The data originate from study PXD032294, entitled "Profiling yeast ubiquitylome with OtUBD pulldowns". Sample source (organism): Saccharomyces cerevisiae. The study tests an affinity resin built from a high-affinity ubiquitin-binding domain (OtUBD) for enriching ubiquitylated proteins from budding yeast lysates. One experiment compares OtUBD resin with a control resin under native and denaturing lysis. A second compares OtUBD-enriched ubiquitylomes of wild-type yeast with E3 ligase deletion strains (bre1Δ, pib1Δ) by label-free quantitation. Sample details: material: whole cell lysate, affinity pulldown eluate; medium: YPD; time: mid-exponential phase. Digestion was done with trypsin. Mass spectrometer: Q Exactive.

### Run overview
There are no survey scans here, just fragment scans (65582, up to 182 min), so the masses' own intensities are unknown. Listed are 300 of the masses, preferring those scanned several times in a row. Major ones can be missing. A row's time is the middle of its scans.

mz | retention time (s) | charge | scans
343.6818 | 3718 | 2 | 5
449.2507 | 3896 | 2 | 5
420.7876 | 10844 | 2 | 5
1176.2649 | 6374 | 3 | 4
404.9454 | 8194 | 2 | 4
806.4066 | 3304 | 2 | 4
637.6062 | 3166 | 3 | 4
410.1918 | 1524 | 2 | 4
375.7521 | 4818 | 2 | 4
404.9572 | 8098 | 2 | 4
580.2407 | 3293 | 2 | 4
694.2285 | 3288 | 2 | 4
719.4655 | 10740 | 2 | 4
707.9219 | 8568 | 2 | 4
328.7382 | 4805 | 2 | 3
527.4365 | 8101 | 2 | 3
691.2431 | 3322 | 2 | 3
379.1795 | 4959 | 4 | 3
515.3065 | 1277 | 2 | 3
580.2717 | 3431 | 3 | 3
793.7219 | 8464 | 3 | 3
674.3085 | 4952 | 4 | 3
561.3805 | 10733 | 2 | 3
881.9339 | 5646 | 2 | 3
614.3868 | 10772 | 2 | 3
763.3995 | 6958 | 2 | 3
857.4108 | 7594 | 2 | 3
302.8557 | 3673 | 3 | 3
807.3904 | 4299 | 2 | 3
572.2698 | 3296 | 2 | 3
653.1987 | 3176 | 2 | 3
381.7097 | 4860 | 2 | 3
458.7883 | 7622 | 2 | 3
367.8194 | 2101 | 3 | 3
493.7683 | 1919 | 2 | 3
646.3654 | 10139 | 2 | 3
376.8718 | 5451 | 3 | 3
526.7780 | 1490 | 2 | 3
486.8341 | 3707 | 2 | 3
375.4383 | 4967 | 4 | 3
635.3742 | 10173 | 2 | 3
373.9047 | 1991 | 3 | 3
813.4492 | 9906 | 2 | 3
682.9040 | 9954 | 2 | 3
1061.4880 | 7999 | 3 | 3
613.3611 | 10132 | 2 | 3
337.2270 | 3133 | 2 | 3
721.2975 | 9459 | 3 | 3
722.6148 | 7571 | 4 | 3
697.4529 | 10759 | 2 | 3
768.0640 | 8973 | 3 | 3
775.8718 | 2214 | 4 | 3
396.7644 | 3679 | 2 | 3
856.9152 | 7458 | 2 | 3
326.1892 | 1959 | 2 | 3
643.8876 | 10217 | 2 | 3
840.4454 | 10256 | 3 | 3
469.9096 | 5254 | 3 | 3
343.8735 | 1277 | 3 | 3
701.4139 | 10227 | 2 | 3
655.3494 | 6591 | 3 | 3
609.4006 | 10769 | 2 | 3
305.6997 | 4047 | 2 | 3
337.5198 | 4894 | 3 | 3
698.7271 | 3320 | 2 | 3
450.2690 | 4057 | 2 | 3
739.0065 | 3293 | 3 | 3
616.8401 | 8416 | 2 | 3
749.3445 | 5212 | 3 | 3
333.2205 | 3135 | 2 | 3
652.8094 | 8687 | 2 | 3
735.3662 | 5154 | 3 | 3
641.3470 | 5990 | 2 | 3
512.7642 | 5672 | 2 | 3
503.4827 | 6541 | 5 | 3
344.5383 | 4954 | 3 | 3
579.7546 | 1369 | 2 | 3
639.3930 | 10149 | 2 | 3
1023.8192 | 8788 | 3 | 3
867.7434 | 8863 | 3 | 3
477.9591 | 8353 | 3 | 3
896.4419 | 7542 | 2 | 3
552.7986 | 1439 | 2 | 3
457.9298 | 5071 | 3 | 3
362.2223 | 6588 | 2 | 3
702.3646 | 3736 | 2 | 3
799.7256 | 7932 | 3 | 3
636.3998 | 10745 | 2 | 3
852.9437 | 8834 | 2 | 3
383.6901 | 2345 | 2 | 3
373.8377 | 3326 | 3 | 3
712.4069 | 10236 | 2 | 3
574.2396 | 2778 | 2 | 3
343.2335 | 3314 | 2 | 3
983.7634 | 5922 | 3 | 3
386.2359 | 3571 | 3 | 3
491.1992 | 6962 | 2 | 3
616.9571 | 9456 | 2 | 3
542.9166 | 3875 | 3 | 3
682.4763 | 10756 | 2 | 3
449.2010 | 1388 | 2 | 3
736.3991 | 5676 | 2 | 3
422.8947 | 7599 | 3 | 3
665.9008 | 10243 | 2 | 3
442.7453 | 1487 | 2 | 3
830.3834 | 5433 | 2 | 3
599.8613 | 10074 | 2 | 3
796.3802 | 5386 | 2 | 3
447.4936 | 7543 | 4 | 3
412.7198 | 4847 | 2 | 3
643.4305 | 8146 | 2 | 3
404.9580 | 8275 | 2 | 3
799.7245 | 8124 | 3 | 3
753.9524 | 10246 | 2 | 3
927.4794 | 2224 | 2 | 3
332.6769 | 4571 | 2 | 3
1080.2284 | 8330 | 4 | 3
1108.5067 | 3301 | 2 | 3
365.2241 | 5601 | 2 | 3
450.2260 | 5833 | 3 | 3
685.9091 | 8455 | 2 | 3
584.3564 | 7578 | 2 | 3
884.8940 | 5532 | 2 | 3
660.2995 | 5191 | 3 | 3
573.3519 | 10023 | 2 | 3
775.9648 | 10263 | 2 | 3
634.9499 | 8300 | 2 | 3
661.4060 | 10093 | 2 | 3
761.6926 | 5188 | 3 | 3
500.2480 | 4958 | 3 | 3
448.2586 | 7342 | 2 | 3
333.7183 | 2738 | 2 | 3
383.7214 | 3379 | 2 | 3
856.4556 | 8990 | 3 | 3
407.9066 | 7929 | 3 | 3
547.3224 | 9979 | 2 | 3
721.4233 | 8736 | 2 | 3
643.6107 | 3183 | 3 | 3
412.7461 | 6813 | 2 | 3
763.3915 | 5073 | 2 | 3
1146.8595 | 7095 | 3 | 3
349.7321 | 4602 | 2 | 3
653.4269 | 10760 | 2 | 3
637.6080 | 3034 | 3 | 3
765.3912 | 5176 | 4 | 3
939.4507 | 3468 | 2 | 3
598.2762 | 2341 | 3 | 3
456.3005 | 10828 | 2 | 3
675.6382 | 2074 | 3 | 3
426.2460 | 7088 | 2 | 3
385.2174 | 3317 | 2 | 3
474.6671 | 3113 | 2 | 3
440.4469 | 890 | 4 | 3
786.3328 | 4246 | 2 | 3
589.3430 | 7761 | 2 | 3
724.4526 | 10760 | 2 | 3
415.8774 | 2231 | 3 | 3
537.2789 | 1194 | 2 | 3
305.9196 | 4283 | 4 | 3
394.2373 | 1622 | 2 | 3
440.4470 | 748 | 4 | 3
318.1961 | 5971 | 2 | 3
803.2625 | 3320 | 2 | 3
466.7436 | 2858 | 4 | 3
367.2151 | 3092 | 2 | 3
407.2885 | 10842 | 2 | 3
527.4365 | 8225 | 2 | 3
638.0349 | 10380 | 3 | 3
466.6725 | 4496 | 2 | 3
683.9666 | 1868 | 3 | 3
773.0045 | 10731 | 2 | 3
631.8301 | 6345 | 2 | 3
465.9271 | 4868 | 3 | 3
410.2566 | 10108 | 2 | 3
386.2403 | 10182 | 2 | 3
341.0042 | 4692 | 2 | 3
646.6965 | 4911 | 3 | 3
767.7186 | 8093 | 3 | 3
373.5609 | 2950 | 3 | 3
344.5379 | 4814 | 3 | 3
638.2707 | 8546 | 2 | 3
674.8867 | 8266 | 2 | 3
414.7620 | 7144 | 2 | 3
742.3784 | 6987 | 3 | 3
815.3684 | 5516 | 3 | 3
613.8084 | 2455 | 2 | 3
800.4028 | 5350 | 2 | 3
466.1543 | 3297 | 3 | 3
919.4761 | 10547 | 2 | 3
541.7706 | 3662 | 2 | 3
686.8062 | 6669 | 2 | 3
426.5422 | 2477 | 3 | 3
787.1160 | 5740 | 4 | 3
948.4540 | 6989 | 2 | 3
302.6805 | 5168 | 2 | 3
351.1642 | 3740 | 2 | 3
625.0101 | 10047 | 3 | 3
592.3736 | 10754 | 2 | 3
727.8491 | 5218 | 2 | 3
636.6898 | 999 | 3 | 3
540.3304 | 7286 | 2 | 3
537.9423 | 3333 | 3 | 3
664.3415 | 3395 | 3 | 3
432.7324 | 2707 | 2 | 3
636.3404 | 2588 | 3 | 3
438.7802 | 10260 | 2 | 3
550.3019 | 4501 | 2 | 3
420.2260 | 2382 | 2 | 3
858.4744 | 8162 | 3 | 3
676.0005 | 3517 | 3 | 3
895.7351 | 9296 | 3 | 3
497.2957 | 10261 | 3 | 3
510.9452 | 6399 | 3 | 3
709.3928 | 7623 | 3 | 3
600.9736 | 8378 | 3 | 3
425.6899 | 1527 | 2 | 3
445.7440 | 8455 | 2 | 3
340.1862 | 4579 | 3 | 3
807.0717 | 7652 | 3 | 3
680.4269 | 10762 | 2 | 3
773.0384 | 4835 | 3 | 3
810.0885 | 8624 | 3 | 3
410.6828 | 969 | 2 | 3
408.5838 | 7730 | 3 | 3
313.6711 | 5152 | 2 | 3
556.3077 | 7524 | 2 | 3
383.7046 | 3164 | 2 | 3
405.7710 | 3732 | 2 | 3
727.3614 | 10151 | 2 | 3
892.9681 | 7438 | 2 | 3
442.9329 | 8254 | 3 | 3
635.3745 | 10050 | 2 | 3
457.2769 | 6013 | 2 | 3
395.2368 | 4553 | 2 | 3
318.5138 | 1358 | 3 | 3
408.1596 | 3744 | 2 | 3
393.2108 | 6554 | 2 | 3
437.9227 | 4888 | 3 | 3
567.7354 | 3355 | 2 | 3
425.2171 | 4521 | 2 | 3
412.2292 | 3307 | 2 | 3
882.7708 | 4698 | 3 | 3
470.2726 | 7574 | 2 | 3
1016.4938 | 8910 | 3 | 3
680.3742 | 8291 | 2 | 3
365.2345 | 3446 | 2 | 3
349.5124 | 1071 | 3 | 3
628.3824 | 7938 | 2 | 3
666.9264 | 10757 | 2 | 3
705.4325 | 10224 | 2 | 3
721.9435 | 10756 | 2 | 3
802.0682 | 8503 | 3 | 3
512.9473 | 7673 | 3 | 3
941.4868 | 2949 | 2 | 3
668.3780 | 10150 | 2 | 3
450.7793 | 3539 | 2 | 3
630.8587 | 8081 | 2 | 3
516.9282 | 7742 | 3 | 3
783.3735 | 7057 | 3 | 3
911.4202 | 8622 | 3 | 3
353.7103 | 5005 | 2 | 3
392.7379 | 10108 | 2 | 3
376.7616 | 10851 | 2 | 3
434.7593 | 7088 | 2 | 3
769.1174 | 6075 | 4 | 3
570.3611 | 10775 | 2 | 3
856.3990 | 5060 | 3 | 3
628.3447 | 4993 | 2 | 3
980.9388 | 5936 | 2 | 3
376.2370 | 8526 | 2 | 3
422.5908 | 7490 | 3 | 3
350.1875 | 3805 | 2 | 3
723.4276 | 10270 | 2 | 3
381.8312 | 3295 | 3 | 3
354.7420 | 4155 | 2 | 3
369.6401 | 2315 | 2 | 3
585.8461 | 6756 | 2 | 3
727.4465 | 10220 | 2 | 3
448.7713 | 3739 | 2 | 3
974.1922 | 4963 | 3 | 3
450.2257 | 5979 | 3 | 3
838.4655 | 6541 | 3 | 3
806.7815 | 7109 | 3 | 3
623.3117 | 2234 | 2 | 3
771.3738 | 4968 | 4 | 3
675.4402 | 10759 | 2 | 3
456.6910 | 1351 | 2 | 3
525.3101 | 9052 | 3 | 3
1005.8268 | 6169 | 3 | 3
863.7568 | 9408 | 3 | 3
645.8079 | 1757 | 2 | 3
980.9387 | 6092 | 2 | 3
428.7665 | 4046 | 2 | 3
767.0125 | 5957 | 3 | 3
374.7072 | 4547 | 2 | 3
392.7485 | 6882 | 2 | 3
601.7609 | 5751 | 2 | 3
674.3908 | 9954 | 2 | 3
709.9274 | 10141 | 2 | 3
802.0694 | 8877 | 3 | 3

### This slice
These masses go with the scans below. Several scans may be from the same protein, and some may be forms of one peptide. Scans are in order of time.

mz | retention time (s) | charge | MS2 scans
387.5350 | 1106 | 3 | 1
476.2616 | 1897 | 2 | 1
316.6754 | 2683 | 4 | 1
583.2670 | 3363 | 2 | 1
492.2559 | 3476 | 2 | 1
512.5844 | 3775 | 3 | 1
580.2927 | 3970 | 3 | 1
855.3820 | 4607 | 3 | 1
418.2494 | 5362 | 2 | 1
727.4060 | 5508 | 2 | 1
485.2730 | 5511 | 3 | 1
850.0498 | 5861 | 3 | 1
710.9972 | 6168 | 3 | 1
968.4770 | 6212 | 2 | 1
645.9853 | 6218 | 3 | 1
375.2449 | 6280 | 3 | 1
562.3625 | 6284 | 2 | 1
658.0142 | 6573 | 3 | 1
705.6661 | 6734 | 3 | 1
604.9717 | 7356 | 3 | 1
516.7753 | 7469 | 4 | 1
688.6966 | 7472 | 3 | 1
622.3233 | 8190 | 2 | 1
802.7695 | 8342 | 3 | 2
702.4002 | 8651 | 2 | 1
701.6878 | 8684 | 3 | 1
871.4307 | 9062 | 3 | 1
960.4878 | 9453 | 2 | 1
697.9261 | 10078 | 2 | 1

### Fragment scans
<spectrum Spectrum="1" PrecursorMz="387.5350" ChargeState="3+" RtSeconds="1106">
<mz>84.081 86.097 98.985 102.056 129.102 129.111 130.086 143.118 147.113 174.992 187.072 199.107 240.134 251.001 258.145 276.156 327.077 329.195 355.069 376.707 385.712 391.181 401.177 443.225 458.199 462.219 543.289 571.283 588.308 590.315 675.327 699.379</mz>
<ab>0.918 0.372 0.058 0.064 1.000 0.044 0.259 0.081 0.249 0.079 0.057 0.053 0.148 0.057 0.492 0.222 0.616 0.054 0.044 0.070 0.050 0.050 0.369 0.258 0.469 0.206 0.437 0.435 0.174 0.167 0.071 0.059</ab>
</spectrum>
Matched peaks:
y1 +K: 147.113
y2 +E: 276.156
y3 +D: 391.181
y4 +A: 462.219
y5 +K: 590.315
b3 +RED: 401.177
b4 +G: 458.199
b5 +I: 571.283
b6 +K: 699.379
b7++ +A: 385.712
b8++ +D: 443.225
y1-H2O: 129.102
y1-NH3: 130.086
y2-H2O: 258.145
b7-H2O++: 376.707
a1: 129.111
a5: 543.289
int(AD): 187.072
Imm-K-NH3: 84.081
Imm-L/I: 86.097
Imm-E: 102.056
Candidates, best first:
#1 REDGIKADEK - confident

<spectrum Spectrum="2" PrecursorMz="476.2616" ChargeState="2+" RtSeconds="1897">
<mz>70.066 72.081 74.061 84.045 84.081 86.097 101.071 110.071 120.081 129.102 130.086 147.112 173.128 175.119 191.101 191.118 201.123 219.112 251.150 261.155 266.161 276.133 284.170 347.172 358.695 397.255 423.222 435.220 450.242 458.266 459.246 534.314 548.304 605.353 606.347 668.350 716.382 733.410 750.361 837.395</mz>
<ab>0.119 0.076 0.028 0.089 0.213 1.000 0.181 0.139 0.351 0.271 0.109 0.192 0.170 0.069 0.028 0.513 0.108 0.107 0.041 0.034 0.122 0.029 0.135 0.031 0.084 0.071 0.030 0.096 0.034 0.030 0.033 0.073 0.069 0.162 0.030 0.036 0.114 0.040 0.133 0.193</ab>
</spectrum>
Matched peaks:
y1 +K: 147.112
y2 +H: 284.170
y3 +L: 397.255
y4 +H: 534.314
y5 +A: 605.353
y6 +Q: 733.410
b2 +AF: 219.112
b3 +Q: 347.172
b6 +AHL: 668.350
y1-H2O: 129.102
y1-NH3: 130.086
y2-H2O: 266.161
y6-NH3: 716.382
y6-NH3++: 358.695
a2: 191.118
int(HL): 251.150
int(FQ): 276.133
int(QAHL): 450.242
int(AHLH): 459.246
Imm-Q-NH3: 84.045
Imm-K-NH3: 84.081
Imm-L/I: 86.097
Imm-Q: 101.071
Imm-H: 110.071
Imm-F: 120.081
Candidates, best first:
#1 AFQAHLHK - confident

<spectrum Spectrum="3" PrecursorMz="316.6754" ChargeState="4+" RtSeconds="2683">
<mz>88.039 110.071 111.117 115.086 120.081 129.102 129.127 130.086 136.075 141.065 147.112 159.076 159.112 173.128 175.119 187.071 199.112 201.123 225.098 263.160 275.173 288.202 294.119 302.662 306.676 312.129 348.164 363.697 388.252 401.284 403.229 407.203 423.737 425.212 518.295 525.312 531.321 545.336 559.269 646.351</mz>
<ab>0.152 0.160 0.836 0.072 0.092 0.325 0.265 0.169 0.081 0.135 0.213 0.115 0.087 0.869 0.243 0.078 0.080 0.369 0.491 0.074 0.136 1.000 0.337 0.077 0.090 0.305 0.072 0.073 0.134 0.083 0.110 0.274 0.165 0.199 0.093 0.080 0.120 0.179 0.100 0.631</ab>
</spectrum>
Matched peaks:
y1 +K: 147.112
y3 +GA: 275.173
y4 +I: 388.252
y5 +H: 525.312
y5++: 263.160
y6++ +S: 306.676
y7++ +N: 363.697
b2 +SH: 225.098
b3 +S: 312.129
b4 +L: 425.212
y1-H2O: 129.102
y1-NH3: 130.086
y2-NH3: 201.123
b3-H2O: 294.119
b4-H2O: 407.203
Imm-H: 110.071
Candidates, best first:
#1 SHSLINSHIGAK - confident

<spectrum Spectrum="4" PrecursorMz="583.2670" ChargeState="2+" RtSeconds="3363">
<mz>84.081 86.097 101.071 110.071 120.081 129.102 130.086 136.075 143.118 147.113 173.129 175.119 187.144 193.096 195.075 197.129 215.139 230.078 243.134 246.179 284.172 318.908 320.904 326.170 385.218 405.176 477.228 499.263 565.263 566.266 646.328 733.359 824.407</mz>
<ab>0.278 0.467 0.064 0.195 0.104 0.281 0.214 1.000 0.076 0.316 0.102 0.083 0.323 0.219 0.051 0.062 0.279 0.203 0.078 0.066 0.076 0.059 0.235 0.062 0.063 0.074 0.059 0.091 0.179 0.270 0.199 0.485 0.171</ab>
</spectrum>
Matched peaks:
y1 +K: 147.113
y2 +H: 284.172
y3 +T: 385.218
y4 +N: 499.263
y5 +F: 646.328
y6 +S: 733.359
y8++ +GY: 477.228
y1-H2O: 129.102
y1-NH3: 130.086
b2-H2O: 195.075
Imm-K-NH3: 84.081
Imm-Q: 101.071
Imm-H: 110.071
Imm-F: 120.081
Imm-Y: 136.075
Candidates, best first:
#1 (-17.03)-QTGYSFNTHK - confident

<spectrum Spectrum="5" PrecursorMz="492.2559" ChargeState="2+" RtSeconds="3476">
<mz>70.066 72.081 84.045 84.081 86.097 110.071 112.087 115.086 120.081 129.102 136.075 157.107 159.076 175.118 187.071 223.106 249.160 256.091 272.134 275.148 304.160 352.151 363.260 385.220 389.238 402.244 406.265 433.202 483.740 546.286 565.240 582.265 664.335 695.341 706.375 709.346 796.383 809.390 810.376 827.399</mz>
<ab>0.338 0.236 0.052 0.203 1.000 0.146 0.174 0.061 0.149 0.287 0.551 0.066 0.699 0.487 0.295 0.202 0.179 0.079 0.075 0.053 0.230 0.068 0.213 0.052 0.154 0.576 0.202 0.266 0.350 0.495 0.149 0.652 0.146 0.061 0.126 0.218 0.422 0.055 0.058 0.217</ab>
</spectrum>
Matched peaks:
y1 +R: 175.118
y3 +IN: 402.244
y5 +FD: 664.335
y6 +Y: 827.399
b4: 582.265
b5 +I: 695.341
b6 +N: 809.390
y1-H2O: 157.107
y2-NH3: 272.134
y3-NH3: 385.220
y6-NH3: 810.376
b4-NH3: 565.240
precursor-NH3++: 483.740
Imm-L/I: 86.097
Imm-R-NH3: 112.087
Imm-F: 120.081
Imm-Y: 136.075
Candidates, best first:
#1 RYFDINR - confident

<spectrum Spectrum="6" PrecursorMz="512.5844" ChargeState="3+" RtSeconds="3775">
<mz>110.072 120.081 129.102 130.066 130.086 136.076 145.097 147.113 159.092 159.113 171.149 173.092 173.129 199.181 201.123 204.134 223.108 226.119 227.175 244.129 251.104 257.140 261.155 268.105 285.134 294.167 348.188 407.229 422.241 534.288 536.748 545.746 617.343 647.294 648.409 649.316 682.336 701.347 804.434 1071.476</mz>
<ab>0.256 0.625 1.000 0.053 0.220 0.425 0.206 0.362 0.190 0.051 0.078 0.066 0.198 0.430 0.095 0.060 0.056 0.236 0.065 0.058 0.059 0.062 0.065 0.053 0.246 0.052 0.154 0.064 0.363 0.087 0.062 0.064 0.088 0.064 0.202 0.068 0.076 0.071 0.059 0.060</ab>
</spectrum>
Matched peaks:
y1 +K: 147.113
y2 +N: 261.155
y3 +S: 348.188
y5 +SV: 534.288
y6 +D: 649.316
b2 +FH: 285.134
b5 +RPY: 701.347
y1-H2O: 129.102
y1-NH3: 130.086
y2-NH3: 244.129
b8-H2O: 1071.476
a2: 257.140
int(HR): 294.167
Imm-H: 110.072
Imm-F: 120.081
Imm-Y: 136.076
Imm-W: 159.092
Candidates, best first:
#1 FHRPYWDSVSNK - confident

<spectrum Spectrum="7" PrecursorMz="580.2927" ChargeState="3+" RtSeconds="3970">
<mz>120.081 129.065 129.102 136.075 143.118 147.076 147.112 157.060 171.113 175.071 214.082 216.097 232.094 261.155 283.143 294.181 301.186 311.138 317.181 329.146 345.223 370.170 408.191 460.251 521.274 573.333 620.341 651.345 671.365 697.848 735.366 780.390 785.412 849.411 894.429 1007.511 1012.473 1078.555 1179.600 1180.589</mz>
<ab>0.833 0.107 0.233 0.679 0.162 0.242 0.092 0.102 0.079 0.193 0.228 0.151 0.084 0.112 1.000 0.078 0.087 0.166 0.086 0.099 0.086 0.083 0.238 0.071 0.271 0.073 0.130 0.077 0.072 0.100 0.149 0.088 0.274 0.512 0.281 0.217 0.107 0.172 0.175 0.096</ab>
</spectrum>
Matched peaks:
y1 +K: 147.112
y2 +F: 294.181
y5 +DNK: 651.345
y6 +E: 780.390
y7 +N: 894.429
y8 +I: 1007.511
y9 +A: 1078.555
y10 +T: 1179.600
y12++ +SQ: 697.848
b2 +SS: 175.071
b3 +G: 232.094
y1-H2O: 129.102
b2-H2O: 157.060
b3-H2O: 214.082
a2: 147.076
Imm-F: 120.081
Candidates, best first:
#1 SSGLSQTAINEDNKFK - confident

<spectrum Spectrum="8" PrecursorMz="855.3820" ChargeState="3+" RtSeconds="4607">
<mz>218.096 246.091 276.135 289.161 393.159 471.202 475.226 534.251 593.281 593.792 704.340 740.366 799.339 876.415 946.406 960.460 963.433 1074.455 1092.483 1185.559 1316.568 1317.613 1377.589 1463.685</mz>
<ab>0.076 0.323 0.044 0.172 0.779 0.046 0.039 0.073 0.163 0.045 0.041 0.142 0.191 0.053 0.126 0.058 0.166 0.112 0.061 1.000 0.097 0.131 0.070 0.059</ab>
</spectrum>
Matched peaks:
y5: 534.251
y8 +ENV: 876.415
y9 +S: 963.433
y10 +E: 1092.483
y13 +GNN: 1377.589
b4: 471.202
b7 +EQA: 799.339
b8 +F: 946.406
b9 +Q: 1074.455
int(QAFQ): 475.226
Candidates, best first:
#1 HSM(+15.99)VEQAFQIGNNESENVNSGEK - fairly confident

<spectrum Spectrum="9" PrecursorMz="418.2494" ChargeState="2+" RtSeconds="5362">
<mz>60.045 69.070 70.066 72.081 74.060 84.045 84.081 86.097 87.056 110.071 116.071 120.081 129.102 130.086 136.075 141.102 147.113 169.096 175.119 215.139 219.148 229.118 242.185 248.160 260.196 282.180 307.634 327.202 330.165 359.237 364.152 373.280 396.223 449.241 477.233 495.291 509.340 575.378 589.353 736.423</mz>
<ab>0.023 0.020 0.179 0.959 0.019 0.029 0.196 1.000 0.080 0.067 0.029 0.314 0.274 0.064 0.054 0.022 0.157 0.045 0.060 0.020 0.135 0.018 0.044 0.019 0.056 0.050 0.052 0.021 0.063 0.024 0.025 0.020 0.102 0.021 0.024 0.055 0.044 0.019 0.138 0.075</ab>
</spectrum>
Matched peaks:
y1 +K: 147.113
y2 +I: 260.196
y3 +I: 373.280
y5 +TD: 589.353
y6 +F: 736.423
y1-H2O: 129.102
y1-NH3: 130.086
y2-H2O: 242.185
a2: 219.148
int(DI): 229.118
int(TDI): 330.165
int(FTD): 364.152
int(FTDI): 477.233
Imm-V: 72.081
Imm-T: 74.060
Imm-K-NH3: 84.081
Imm-L/I: 86.097
Imm-F: 120.081
Candidates, best first:
#1 VFTDIIK - confident

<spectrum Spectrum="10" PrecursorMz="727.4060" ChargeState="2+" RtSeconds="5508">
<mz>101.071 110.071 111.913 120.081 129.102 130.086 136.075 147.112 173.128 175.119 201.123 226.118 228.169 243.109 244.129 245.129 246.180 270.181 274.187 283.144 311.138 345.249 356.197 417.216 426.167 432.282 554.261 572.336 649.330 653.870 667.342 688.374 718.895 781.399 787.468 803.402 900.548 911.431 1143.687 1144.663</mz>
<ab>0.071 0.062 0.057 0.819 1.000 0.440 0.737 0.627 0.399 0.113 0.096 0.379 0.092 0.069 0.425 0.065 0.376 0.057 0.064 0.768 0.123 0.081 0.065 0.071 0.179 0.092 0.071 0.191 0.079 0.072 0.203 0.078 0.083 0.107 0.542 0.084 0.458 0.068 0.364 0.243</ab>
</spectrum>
Matched peaks:
y1 +K: 147.112
y2 +V: 246.180
y3 +V: 345.249
y4 +S: 432.282
y7 +NQL: 787.468
y8 +I: 900.548
y10++ +DK: 572.336
y11++ +Y: 653.870
b2 +FY: 311.138
b3 +D: 426.167
b4 +K: 554.261
b5 +I: 667.342
y1-H2O: 129.102
y1-NH3: 130.086
y2-H2O: 228.169
b5-H2O: 649.330
a2: 283.144
precursor-NH3++: 718.895
int(LS-CO): 173.128
int(LS): 201.123
int(NQ): 243.109
int(DK): 244.129
Imm-Q: 101.071
Imm-F: 120.081
Imm-Y: 136.075
Candidates, best first:
#1 FYDKINQLSVVK - confident

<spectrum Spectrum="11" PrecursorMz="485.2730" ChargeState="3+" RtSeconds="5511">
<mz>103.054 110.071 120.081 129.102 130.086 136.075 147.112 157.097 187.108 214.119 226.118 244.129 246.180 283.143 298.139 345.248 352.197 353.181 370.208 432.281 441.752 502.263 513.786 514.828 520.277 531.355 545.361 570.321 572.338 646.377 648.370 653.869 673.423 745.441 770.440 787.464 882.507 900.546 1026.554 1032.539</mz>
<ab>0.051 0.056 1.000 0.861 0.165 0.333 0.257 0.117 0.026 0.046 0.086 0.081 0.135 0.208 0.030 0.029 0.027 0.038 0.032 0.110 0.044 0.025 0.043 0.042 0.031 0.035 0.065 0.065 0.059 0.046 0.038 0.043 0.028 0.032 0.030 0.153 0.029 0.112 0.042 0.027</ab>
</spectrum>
Same neutral mass as scan 10, in a different charge state and at about the same time. The peaks in common include scan 10's y1, y2, y3, y4, y7, y8, y10++ and y11++.
Matched peaks:
y1 +K: 147.112
y2 +V: 246.180
y3 +V: 345.248
y4 +S: 432.281
y5 +L: 545.361
y6 +Q: 673.423
y7 +N: 787.464
y8 +I: 900.546
y9++ +K: 514.828
y10++ +D: 572.338
y11++ +Y: 653.869
y1-H2O: 129.102
y1-NH3: 130.086
y7-NH3: 770.440
a2: 283.143
int(SV): 187.108
int(DK): 244.129
int(YDKI): 520.277
Imm-F: 120.081
Imm-Y: 136.075
Candidates, best first:
#1 FYDKINQLSVVK - confident

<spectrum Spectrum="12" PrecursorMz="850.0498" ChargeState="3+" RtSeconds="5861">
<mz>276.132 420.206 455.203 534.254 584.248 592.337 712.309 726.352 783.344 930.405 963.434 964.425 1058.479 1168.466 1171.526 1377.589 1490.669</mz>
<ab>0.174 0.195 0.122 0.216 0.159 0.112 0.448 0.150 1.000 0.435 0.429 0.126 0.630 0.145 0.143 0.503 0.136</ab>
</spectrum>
Relative to scan 8, this peptide measures about 16.00 Da lighter. Recurring here: that scan's y5, y9 and y13. Shifted by that mass: that scan's b4 to 455.203, b7 to 783.344, b8 to 930.405, b9 to 1058.479.
Matched peaks:
y4: 420.206
y5 +N: 534.254
y9: 963.434
y13: 1377.589
y14 +I: 1490.669
b4: 455.203
b5 +E: 584.248
b6 +Q: 712.309
b7 +A: 783.344
b8 +F: 930.405
b9 +Q: 1058.479
int(FQ): 276.132
Candidates, best first:
#1 HSMVEQAFQIGNNESENVNSGEK - fairly confident

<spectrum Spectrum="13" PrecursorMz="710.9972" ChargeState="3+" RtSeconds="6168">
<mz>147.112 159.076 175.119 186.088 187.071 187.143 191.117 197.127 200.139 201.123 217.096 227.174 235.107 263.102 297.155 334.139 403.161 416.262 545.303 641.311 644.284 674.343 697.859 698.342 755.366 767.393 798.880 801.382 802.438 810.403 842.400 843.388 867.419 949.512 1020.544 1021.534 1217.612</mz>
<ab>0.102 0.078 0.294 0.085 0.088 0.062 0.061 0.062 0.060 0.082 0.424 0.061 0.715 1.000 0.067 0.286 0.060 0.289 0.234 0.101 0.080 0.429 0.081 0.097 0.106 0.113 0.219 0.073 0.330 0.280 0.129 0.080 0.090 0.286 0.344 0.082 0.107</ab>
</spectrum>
Matched peaks:
y1 +R: 175.119
y4 +GAL: 416.262
y5 +E: 545.303
y6 +E: 674.343
y7 +K: 802.438
y8 +F: 949.512
y9 +A: 1020.544
y11++ +NM(+15.99): 641.311
y12++ +I: 697.859
y13++ +D: 755.366
y14++ +S: 798.880
y15++ +S: 842.400
b2 +FD: 263.102
b3 +A: 334.139
y15-CH4SO++: 810.403
a2: 235.107
int(DA-CO): 159.076
int(AN): 186.088
int(DA): 187.071
Candidates, best first:
#1 FDANSSDINM(+15.99)AFKEEGALR - confident

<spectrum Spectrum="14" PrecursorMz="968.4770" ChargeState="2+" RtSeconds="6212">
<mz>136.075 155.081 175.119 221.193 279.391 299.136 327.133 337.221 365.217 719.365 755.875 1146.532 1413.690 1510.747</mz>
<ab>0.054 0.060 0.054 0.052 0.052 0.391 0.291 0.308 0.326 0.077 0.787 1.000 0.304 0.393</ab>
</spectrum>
Matched peaks:
y1 +R: 175.119
y6: 719.365
y10: 1146.532
y13 +PGI: 1413.690
y14 +P: 1510.747
y14++: 755.875
b2 +YY: 327.133
a2: 299.136
int(PG): 155.081
int(PPGI): 365.217
Imm-Y: 136.075
Candidates, best first:
#1 YYVPPGIPTNDTSNLER - fairly confident

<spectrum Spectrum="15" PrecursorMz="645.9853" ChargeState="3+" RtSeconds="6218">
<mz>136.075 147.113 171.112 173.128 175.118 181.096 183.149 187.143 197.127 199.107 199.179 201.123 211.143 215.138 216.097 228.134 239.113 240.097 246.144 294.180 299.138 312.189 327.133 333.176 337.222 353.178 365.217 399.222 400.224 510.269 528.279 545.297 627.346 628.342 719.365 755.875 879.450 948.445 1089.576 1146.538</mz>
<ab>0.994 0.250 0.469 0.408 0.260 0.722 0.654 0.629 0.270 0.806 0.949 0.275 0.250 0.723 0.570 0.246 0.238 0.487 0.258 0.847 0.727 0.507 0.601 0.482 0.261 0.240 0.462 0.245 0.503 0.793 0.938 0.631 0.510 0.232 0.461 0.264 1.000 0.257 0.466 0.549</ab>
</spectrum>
The same neutral mass as scan 14, in a different charge state and at about the same time. The peaks in common include scan 14's b2, y1, y6, y10 and y14++.
Matched peaks:
y1 +R: 175.118
y6: 719.365
y10: 1146.538
y14++: 755.875
b2 +YY: 327.133
a2: 299.138
int(VPP): 294.180
int(IPT): 312.189
int(PPGI): 365.217
Imm-Y: 136.075
Candidates, best first:
#1 YYVPPGIPTNDTSNLER - fairly confident

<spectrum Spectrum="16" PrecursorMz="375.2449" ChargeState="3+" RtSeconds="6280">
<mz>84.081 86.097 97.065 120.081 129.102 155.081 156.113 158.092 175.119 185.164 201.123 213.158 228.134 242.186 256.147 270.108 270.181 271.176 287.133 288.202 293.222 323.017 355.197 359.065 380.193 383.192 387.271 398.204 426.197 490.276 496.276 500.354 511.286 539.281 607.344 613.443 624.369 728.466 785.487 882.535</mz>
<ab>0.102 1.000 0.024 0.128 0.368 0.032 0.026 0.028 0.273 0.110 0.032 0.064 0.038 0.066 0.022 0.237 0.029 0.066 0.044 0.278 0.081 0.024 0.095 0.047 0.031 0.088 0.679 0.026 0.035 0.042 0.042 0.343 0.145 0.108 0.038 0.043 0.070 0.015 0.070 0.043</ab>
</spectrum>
Matched peaks:
y1 +R: 175.119
y2 +I: 288.202
y3 +V: 387.271
y4 +L: 500.354
y5 +I: 613.443
y6 +D: 728.466
y7 +G: 785.487
y8 +P: 882.535
b2 +IK: 242.186
b5 +PGD: 511.286
b5++: 256.147
b6 +I: 624.369
y1-NH3: 158.092
y2-NH3: 271.176
b6-NH3: 607.344
int(PG): 155.081
int(LV-CO): 185.164
int(LV): 213.158
int(PGD): 270.108
int(PGDI): 383.192
int(KPGD): 398.204
int(PGDIL): 496.276
Imm-K-NH3: 84.081
Imm-L/I: 86.097
Candidates, best first:
#1 IKPGDILVIR - confident

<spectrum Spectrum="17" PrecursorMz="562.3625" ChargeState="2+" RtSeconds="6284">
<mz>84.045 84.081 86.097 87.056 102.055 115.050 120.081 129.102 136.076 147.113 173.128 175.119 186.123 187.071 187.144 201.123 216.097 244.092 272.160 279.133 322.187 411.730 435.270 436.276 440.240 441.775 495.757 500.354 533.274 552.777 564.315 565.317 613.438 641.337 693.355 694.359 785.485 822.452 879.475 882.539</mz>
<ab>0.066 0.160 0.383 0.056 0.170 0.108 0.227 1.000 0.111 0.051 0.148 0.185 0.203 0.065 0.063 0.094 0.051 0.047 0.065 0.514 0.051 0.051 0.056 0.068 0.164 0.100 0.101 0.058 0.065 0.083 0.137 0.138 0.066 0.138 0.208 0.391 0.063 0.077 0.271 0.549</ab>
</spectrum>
Same neutral mass as scan 16, at another charge and at about the same time. The peaks in common include that scan's y1, y4, y5, y7 and y8.
Matched peaks:
y1 +R: 175.119
y4 +LVI: 500.354
y5 +I: 613.438
y7 +GD: 785.485
y8 +P: 882.539
y8++: 441.775
Imm-K-NH3: 84.081
Imm-L/I: 86.097
Candidates, best first:
#1 IKPGDILVIR - confident

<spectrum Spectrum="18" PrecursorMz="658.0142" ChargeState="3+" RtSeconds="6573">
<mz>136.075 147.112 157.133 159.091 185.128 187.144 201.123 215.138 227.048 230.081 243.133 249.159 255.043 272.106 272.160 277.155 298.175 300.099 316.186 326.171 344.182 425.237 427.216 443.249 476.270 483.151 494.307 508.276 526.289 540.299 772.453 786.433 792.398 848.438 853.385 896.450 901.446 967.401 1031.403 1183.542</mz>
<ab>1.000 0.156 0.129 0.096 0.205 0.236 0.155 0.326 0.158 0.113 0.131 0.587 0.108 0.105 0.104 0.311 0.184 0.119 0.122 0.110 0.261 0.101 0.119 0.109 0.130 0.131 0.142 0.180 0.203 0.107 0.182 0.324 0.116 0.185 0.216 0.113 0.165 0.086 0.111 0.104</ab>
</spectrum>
Matched peaks:
y1 +K: 147.112
y4 +ESL: 476.270
y7 +DFD: 853.385
y10 +DSK: 1183.542
y15++: 848.438
b2 +YL: 277.155
b7-NH3: 772.453
a2: 249.159
int(LAS): 272.160
Imm-Y: 136.075
Candidates, best first:
#1 YLLASLKDSKDFDESLK - fairly confident

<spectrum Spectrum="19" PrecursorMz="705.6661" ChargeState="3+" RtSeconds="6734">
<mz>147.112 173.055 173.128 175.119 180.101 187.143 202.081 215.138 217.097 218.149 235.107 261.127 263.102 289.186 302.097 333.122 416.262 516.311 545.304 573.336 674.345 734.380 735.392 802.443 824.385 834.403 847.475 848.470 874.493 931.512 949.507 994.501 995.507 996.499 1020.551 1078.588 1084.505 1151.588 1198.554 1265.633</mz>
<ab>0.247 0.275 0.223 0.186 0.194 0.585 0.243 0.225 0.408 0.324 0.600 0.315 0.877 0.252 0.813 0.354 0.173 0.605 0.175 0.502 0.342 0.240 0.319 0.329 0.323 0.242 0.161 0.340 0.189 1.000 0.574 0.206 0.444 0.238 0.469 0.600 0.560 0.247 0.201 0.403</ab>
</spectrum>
Against scan 13, this peptide measures about 15.99 Da lighter. Shared peaks include scan 13's b2, y1, y4, y5, y6, y7, y8 and y9. Moved by the same mass, divided by the ion's charge: that scan's y15++ to 834.403.
Matched peaks:
y1 +R: 175.119
y4 +GAL: 416.262
y5 +E: 545.304
y6 +E: 674.345
y7 +K: 802.443
y8 +F: 949.507
y9 +A: 1020.551
y10 +M: 1151.588
y11 +N: 1265.633
y15++: 834.403
b2 +FD: 263.102
a2: 235.107
Candidates, best first:
#1 FDANSSDINMAFKEEGALR - confident

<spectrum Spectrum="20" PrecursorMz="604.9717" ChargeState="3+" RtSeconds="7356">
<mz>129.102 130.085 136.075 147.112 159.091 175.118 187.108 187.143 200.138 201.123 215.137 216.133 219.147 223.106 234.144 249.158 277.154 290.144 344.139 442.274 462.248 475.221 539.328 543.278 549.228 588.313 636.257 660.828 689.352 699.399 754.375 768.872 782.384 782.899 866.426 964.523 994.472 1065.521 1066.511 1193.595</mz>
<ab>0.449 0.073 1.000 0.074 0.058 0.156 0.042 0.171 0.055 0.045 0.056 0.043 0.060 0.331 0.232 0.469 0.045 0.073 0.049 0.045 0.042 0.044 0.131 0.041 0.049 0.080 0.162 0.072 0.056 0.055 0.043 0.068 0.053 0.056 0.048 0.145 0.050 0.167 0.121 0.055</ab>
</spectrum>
Matched peaks:
y1 +K: 147.112
y2 +S: 234.144
y4 +LD: 462.248
y7 +FQE: 866.426
y8 +Q: 994.472
y9 +A: 1065.521
y10 +K: 1193.595
y13++ +DDL: 768.872
b2 +YL: 277.154
y1-H2O: 129.102
y1-NH3: 130.085
y2-H2O: 216.133
y10-H2O++: 588.313
a2: 249.158
int(KA): 200.138
Imm-Y: 136.075
Candidates, best first:
#1 YLDDLKAQFQELDSK - confident

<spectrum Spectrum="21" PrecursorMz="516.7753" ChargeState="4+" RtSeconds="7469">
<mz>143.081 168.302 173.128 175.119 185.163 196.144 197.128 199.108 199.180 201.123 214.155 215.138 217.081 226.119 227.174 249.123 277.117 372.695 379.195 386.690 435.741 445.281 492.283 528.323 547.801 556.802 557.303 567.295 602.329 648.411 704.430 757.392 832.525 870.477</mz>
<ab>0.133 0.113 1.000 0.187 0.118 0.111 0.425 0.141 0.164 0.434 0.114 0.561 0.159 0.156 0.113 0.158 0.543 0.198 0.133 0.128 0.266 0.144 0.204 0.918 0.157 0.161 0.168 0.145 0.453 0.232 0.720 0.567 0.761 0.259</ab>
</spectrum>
Matched peaks:
y1 +R: 175.119
y4 +PQK: 528.323
y6 +ND: 757.392
y6++: 379.195
y7 +L: 870.477
y7++: 435.741
y8++ +I: 492.283
y9++ +E: 556.802
y9-H2O++: 547.801
y9++ iso1: 557.303
Candidates, best first:
#1 FKEISEAFEILNDPQKR - fairly confident

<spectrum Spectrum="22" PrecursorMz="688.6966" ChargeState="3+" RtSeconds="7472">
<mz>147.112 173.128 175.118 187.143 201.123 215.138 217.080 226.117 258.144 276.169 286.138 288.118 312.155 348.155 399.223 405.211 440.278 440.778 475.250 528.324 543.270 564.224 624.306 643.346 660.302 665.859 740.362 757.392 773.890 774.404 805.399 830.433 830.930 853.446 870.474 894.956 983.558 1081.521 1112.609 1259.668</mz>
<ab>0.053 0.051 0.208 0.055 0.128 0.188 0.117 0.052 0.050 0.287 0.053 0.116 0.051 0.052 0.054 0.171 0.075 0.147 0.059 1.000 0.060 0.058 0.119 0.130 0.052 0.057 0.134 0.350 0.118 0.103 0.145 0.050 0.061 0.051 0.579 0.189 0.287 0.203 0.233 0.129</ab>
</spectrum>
Same neutral mass as scan 21, in a different charge state and at about the same time. The peaks in common include that scan's y1, y4, y6 and y7.
Matched peaks:
y1 +R: 175.118
y4 +PQK: 528.324
y5 +D: 643.346
y6 +N: 757.392
y7 +L: 870.474
y8 +I: 983.558
y9 +E: 1112.609
y10 +F: 1259.668
y11++ +A: 665.859
y13++ +SE: 773.890
y14++ +I: 830.433
y15++ +E: 894.956
b2 +FK: 276.169
b3 +E: 405.211
b7: 805.399
b9 +FE: 1081.521
y6-NH3: 740.362
y7-NH3: 853.446
int(IS-CO): 173.128
int(IS): 201.123
int(SE): 217.080
int(PQ): 226.117
int(KE): 258.144
int(SEA): 288.118
int(EAF): 348.155
y14++ iso1: 830.930
Candidates, best first:
#1 FKEISEAFEILNDPQKR - confident

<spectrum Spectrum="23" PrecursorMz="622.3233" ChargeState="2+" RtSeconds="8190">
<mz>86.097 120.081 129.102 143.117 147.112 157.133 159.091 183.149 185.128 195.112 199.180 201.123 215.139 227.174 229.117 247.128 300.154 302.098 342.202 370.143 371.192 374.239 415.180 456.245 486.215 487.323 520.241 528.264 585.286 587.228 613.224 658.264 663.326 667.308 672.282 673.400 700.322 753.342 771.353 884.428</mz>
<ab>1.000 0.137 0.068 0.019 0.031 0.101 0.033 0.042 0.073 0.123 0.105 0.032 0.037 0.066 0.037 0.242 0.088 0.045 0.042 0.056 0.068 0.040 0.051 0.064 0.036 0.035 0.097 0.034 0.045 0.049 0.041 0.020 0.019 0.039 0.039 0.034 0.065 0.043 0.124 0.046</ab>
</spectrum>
Matched peaks:
y2 +LD: 247.128
b2 +AL: 185.128
b3 +D: 300.154
b4 +A: 371.192
b6 +VD: 585.286
b7 +D: 700.322
b8 +A: 771.353
b9 +I: 884.428
y2-H2O: 229.117
y3-H2O: 342.202
b8-H2O: 753.342
a2: 157.133
int(II-CO): 199.180
int(II): 227.174
int(DDA): 302.098
int(DDAI): 415.180
Imm-L/I: 86.097
Candidates, best first:
#1 ALDAVDDAIILD - confident

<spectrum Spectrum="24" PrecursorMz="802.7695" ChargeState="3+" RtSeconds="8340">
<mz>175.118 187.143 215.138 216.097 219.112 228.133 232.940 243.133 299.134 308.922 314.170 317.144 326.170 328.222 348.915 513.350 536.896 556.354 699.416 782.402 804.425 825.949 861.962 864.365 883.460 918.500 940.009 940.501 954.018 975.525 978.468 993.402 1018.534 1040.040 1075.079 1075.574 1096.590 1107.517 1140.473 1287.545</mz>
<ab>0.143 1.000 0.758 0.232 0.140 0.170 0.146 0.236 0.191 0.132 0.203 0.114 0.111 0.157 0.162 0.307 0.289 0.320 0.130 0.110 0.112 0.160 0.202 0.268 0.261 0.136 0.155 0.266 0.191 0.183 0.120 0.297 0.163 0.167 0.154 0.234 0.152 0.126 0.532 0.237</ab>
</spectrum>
Matched peaks: no ion series assigned
Candidates, best first: unknown

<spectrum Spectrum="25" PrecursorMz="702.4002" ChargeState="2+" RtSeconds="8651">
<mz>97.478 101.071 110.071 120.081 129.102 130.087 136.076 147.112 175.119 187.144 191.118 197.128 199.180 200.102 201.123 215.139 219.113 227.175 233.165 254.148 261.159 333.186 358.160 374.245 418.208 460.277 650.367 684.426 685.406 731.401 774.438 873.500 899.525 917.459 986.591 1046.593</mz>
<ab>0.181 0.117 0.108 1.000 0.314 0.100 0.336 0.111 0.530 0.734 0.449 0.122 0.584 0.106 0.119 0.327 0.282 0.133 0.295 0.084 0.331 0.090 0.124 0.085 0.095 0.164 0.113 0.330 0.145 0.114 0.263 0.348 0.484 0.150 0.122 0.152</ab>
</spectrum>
Matched peaks:
y1 +K: 147.112
y4 +LAE: 460.277
y7 +NTV: 774.438
y8 +V: 873.500
y9 +L: 986.591
b2 +AF: 219.113
b4 +AQ: 418.208
y1-H2O: 129.102
y1-NH3: 130.087
a2: 191.118
Imm-Q: 101.071
Imm-F: 120.081
Candidates, best first:
#1 AFAQLVNTVLAEK - fairly confident

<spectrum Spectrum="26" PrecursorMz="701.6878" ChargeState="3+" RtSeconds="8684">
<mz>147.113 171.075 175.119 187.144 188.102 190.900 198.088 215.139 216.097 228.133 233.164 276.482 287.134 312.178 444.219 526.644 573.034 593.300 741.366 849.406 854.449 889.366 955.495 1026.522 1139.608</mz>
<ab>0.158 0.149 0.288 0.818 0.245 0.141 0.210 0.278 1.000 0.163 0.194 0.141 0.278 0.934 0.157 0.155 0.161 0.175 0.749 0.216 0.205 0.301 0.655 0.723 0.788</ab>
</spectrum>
Matched peaks:
y1 +R: 175.119
y2 +H: 312.178
y6: 741.366
y7 +I: 854.449
y8 +T: 955.495
y9 +A: 1026.522
y10 +L: 1139.608
b2 +NT: 216.097
b3 +A: 287.134
b2-H2O: 198.088
a2: 188.102
int(TI-CO): 187.144
int(TI): 215.139
int(NI): 228.133
Candidates, best first:
#1 NTAFSTDNILATINTVDHR - confident

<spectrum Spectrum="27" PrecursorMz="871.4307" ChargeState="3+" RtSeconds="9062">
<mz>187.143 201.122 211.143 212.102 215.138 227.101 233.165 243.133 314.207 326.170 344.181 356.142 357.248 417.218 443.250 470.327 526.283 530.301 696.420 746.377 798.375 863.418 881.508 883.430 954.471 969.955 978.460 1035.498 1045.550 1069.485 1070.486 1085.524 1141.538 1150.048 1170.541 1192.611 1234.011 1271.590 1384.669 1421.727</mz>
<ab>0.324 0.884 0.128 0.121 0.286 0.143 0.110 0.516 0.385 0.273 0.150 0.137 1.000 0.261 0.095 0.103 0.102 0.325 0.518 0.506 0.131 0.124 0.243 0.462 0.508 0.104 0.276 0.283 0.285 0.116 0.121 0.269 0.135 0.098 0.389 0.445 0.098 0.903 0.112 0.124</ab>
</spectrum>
Matched peaks:
y3 +NQR: 417.218
y4 +I: 530.301
y6 +SE: 746.377
y7 +H: 883.430
y8 +A: 954.471
y9 +D: 1069.485
y10 +T: 1170.541
y11 +T: 1271.590
y12 +L: 1384.669
y15++ +LNN: 863.418
y17++ +DD: 978.460
y19++ +TL: 1085.524
y20++ +E: 1150.048
b2 +SI: 201.122
b3 +I: 314.207
b4 +E: 443.250
y14-NH3++: 798.375
y17-NH3++: 969.955
y20-NH3++: 1141.538
b5-H2O: 526.283
int(TL-CO): 187.143
int(TL): 215.138
int(IE): 243.133
int(IET-H2O): 326.170
int(IET): 344.181
y9 iso1: 1070.486
Candidates, best first:
#1 SIIETLDDLNNLTTDAHSEINQR - confident

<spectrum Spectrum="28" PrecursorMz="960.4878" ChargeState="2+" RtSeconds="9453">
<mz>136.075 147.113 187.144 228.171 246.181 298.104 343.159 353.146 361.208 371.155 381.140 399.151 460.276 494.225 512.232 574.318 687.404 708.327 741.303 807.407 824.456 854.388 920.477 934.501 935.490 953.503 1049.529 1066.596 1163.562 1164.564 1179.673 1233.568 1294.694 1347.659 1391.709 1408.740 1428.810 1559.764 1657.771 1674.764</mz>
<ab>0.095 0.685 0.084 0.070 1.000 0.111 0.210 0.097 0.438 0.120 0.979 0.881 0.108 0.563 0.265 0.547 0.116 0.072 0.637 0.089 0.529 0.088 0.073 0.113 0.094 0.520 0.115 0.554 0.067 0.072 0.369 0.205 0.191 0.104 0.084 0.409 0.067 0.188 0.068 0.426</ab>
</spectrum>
Matched peaks:
y1 +K: 147.113
y2 +V: 246.181
y3 +D: 361.208
y4 +V: 460.276
y5 +N: 574.318
y6 +I: 687.404
y7 +H: 824.456
y8 +E: 953.503
y9 +I: 1066.596
y10 +L: 1179.673
y11 +D: 1294.694
y12 +N: 1408.740
b3 +(-17.03)-QDA: 298.104
b4 +T: 399.151
b5 +L: 512.232
b7 +ND: 741.303
b8 +L: 854.388
b11 +IEH: 1233.568
b14 +INV: 1559.764
y2-H2O: 228.171
y8-H2O: 935.490
y12-NH3: 1391.709
b4-H2O: 381.140
b5-H2O: 494.225
b15-NH3: 1657.771
a4: 371.155
int(LND): 343.159
Candidates, best first:
#1 (-17.03)-QDATLNDLIEHINVDVK - confident

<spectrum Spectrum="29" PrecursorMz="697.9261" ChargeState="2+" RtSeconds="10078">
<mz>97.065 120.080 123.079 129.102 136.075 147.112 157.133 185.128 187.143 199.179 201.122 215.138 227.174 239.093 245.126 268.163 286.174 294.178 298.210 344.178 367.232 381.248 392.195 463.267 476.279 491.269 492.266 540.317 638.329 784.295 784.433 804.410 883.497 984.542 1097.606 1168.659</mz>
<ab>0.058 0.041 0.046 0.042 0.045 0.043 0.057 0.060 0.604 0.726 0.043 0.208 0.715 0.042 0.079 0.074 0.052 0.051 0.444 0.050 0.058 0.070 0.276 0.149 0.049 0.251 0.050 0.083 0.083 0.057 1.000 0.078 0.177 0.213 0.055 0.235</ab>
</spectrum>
Matched peaks:
y1 +K: 147.112
y2 +F: 294.178
y4 +FV: 540.317
y6 +PF: 784.433
y7 +V: 883.497
y8 +T: 984.542
y10 +AL: 1168.659
b2 +LL: 227.174
b3 +A: 298.210
y1-H2O: 129.102
a2: 199.179
int(LA-CO): 157.133
int(LA): 185.128
int(LT-CO): 187.143
int(TV): 201.122
int(LT): 215.138
int(PF): 245.126
int(ALT-H2O): 268.163
int(ALT): 286.174
int(PFF): 392.195
int(PFFVF): 638.329
Imm-F: 120.080
Candidates, best first:
#1 LLALTVPFFVFK - confident

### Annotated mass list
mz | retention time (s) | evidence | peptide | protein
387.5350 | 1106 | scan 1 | REDGIKADEK | SXM1
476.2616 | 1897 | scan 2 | AFQAHLHK | GET1
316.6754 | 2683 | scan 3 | SHSLINSHIGAK | BBC1
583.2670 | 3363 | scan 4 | (-17.03)-QTGYSFNTHK | OTU1
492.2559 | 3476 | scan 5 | RYFDINR | SXM1
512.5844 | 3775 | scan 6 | FHRPYWDSVSNK | CMK1
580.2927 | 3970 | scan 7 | SSGLSQTAINEDNKFK | VTC5
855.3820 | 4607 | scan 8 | HSM(+15.99)VEQAFQIGNNESENVNSGEK | BBC1
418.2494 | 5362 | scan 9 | VFTDIIK | MON2
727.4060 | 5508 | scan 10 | FYDKINQLSVVK | RPN9
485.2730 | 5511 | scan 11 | FYDKINQLSVVK | RPN9
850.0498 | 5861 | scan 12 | HSMVEQAFQIGNNESENVNSGEK | BBC1
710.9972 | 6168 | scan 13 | FDANSSDINM(+15.99)AFKEEGALR | SXM1
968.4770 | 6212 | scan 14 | YYVPPGIPTNDTSNLER | BBC1
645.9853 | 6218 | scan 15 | YYVPPGIPTNDTSNLER | BBC1
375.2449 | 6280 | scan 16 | IKPGDILVIR | BBC1
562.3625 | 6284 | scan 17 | IKPGDILVIR | BBC1
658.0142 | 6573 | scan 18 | YLLASLKDSKDFDESLK | RPN9
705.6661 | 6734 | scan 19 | FDANSSDINMAFKEEGALR | SXM1
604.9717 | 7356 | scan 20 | YLDDLKAQFQELDSK | RPN9
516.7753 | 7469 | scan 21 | FKEISEAFEILNDPQKR | SIS1
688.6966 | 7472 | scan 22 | FKEISEAFEILNDPQKR | SIS1
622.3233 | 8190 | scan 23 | ALDAVDDAIILD | GET1
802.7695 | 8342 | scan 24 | no label | -
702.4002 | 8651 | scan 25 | AFAQLVNTVLAEK | CMK1
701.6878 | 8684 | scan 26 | NTAFSTDNILATINTVDHR | SLI15
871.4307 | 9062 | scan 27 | SIIETLDDLNNLTTDAHSEINQR | SLI15
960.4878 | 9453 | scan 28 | (-17.03)-QDATLNDLIEHINVDVK | OTU1
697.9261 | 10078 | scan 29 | LLALTVPFFVFK | GET1

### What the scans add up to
- Scans 1, 5, 13 and 19: 3 peptides of Importin beta SMX1 (SXM1, Q04175). These scans cover residues 75-84, 372-378 and 416-434 of its 944 residues.
- Scans 2, 23 and 29: 3 peptides of Golgi to ER traffic protein 1 (GET1, P53192). These scans cover residues 95-102, 105-116 and 224-235 of its 235 residues.
- Scans 3, 8, 12, 14, 15, 16 and 17: 4 peptides of Myosin tail region-interacting protein MTI1 (BBC1, P47068). These scans cover residues 202-218, 564-586, 1013-1024 and 1070-1079 of its 1157 residues.
- Scans 4 and 28: 2 peptides of Ubiquitin thioesterase OTU1 (OTU1, P43558). These scans cover residues 18-34 and 258-267 of its 301 residues.
- Scans 6 and 25: 2 peptides of Calcium/calmodulin-dependent protein kinase I (CMK1, P27466). These scans cover residues 260-271 and 394-406 of its 446 residues.
- Scans 10, 11, 18 and 20: 3 peptides of 26S proteasome regulatory subunit RPN9 (RPN9, Q04062). These scans cover residues 69-112 of its 393 residues.
- Scans 26 and 27: 2 peptides of Inner centromere protein SLI15 (SLI15, P38283). These scans cover residues 21-43 and 593-611 of its 698 residues.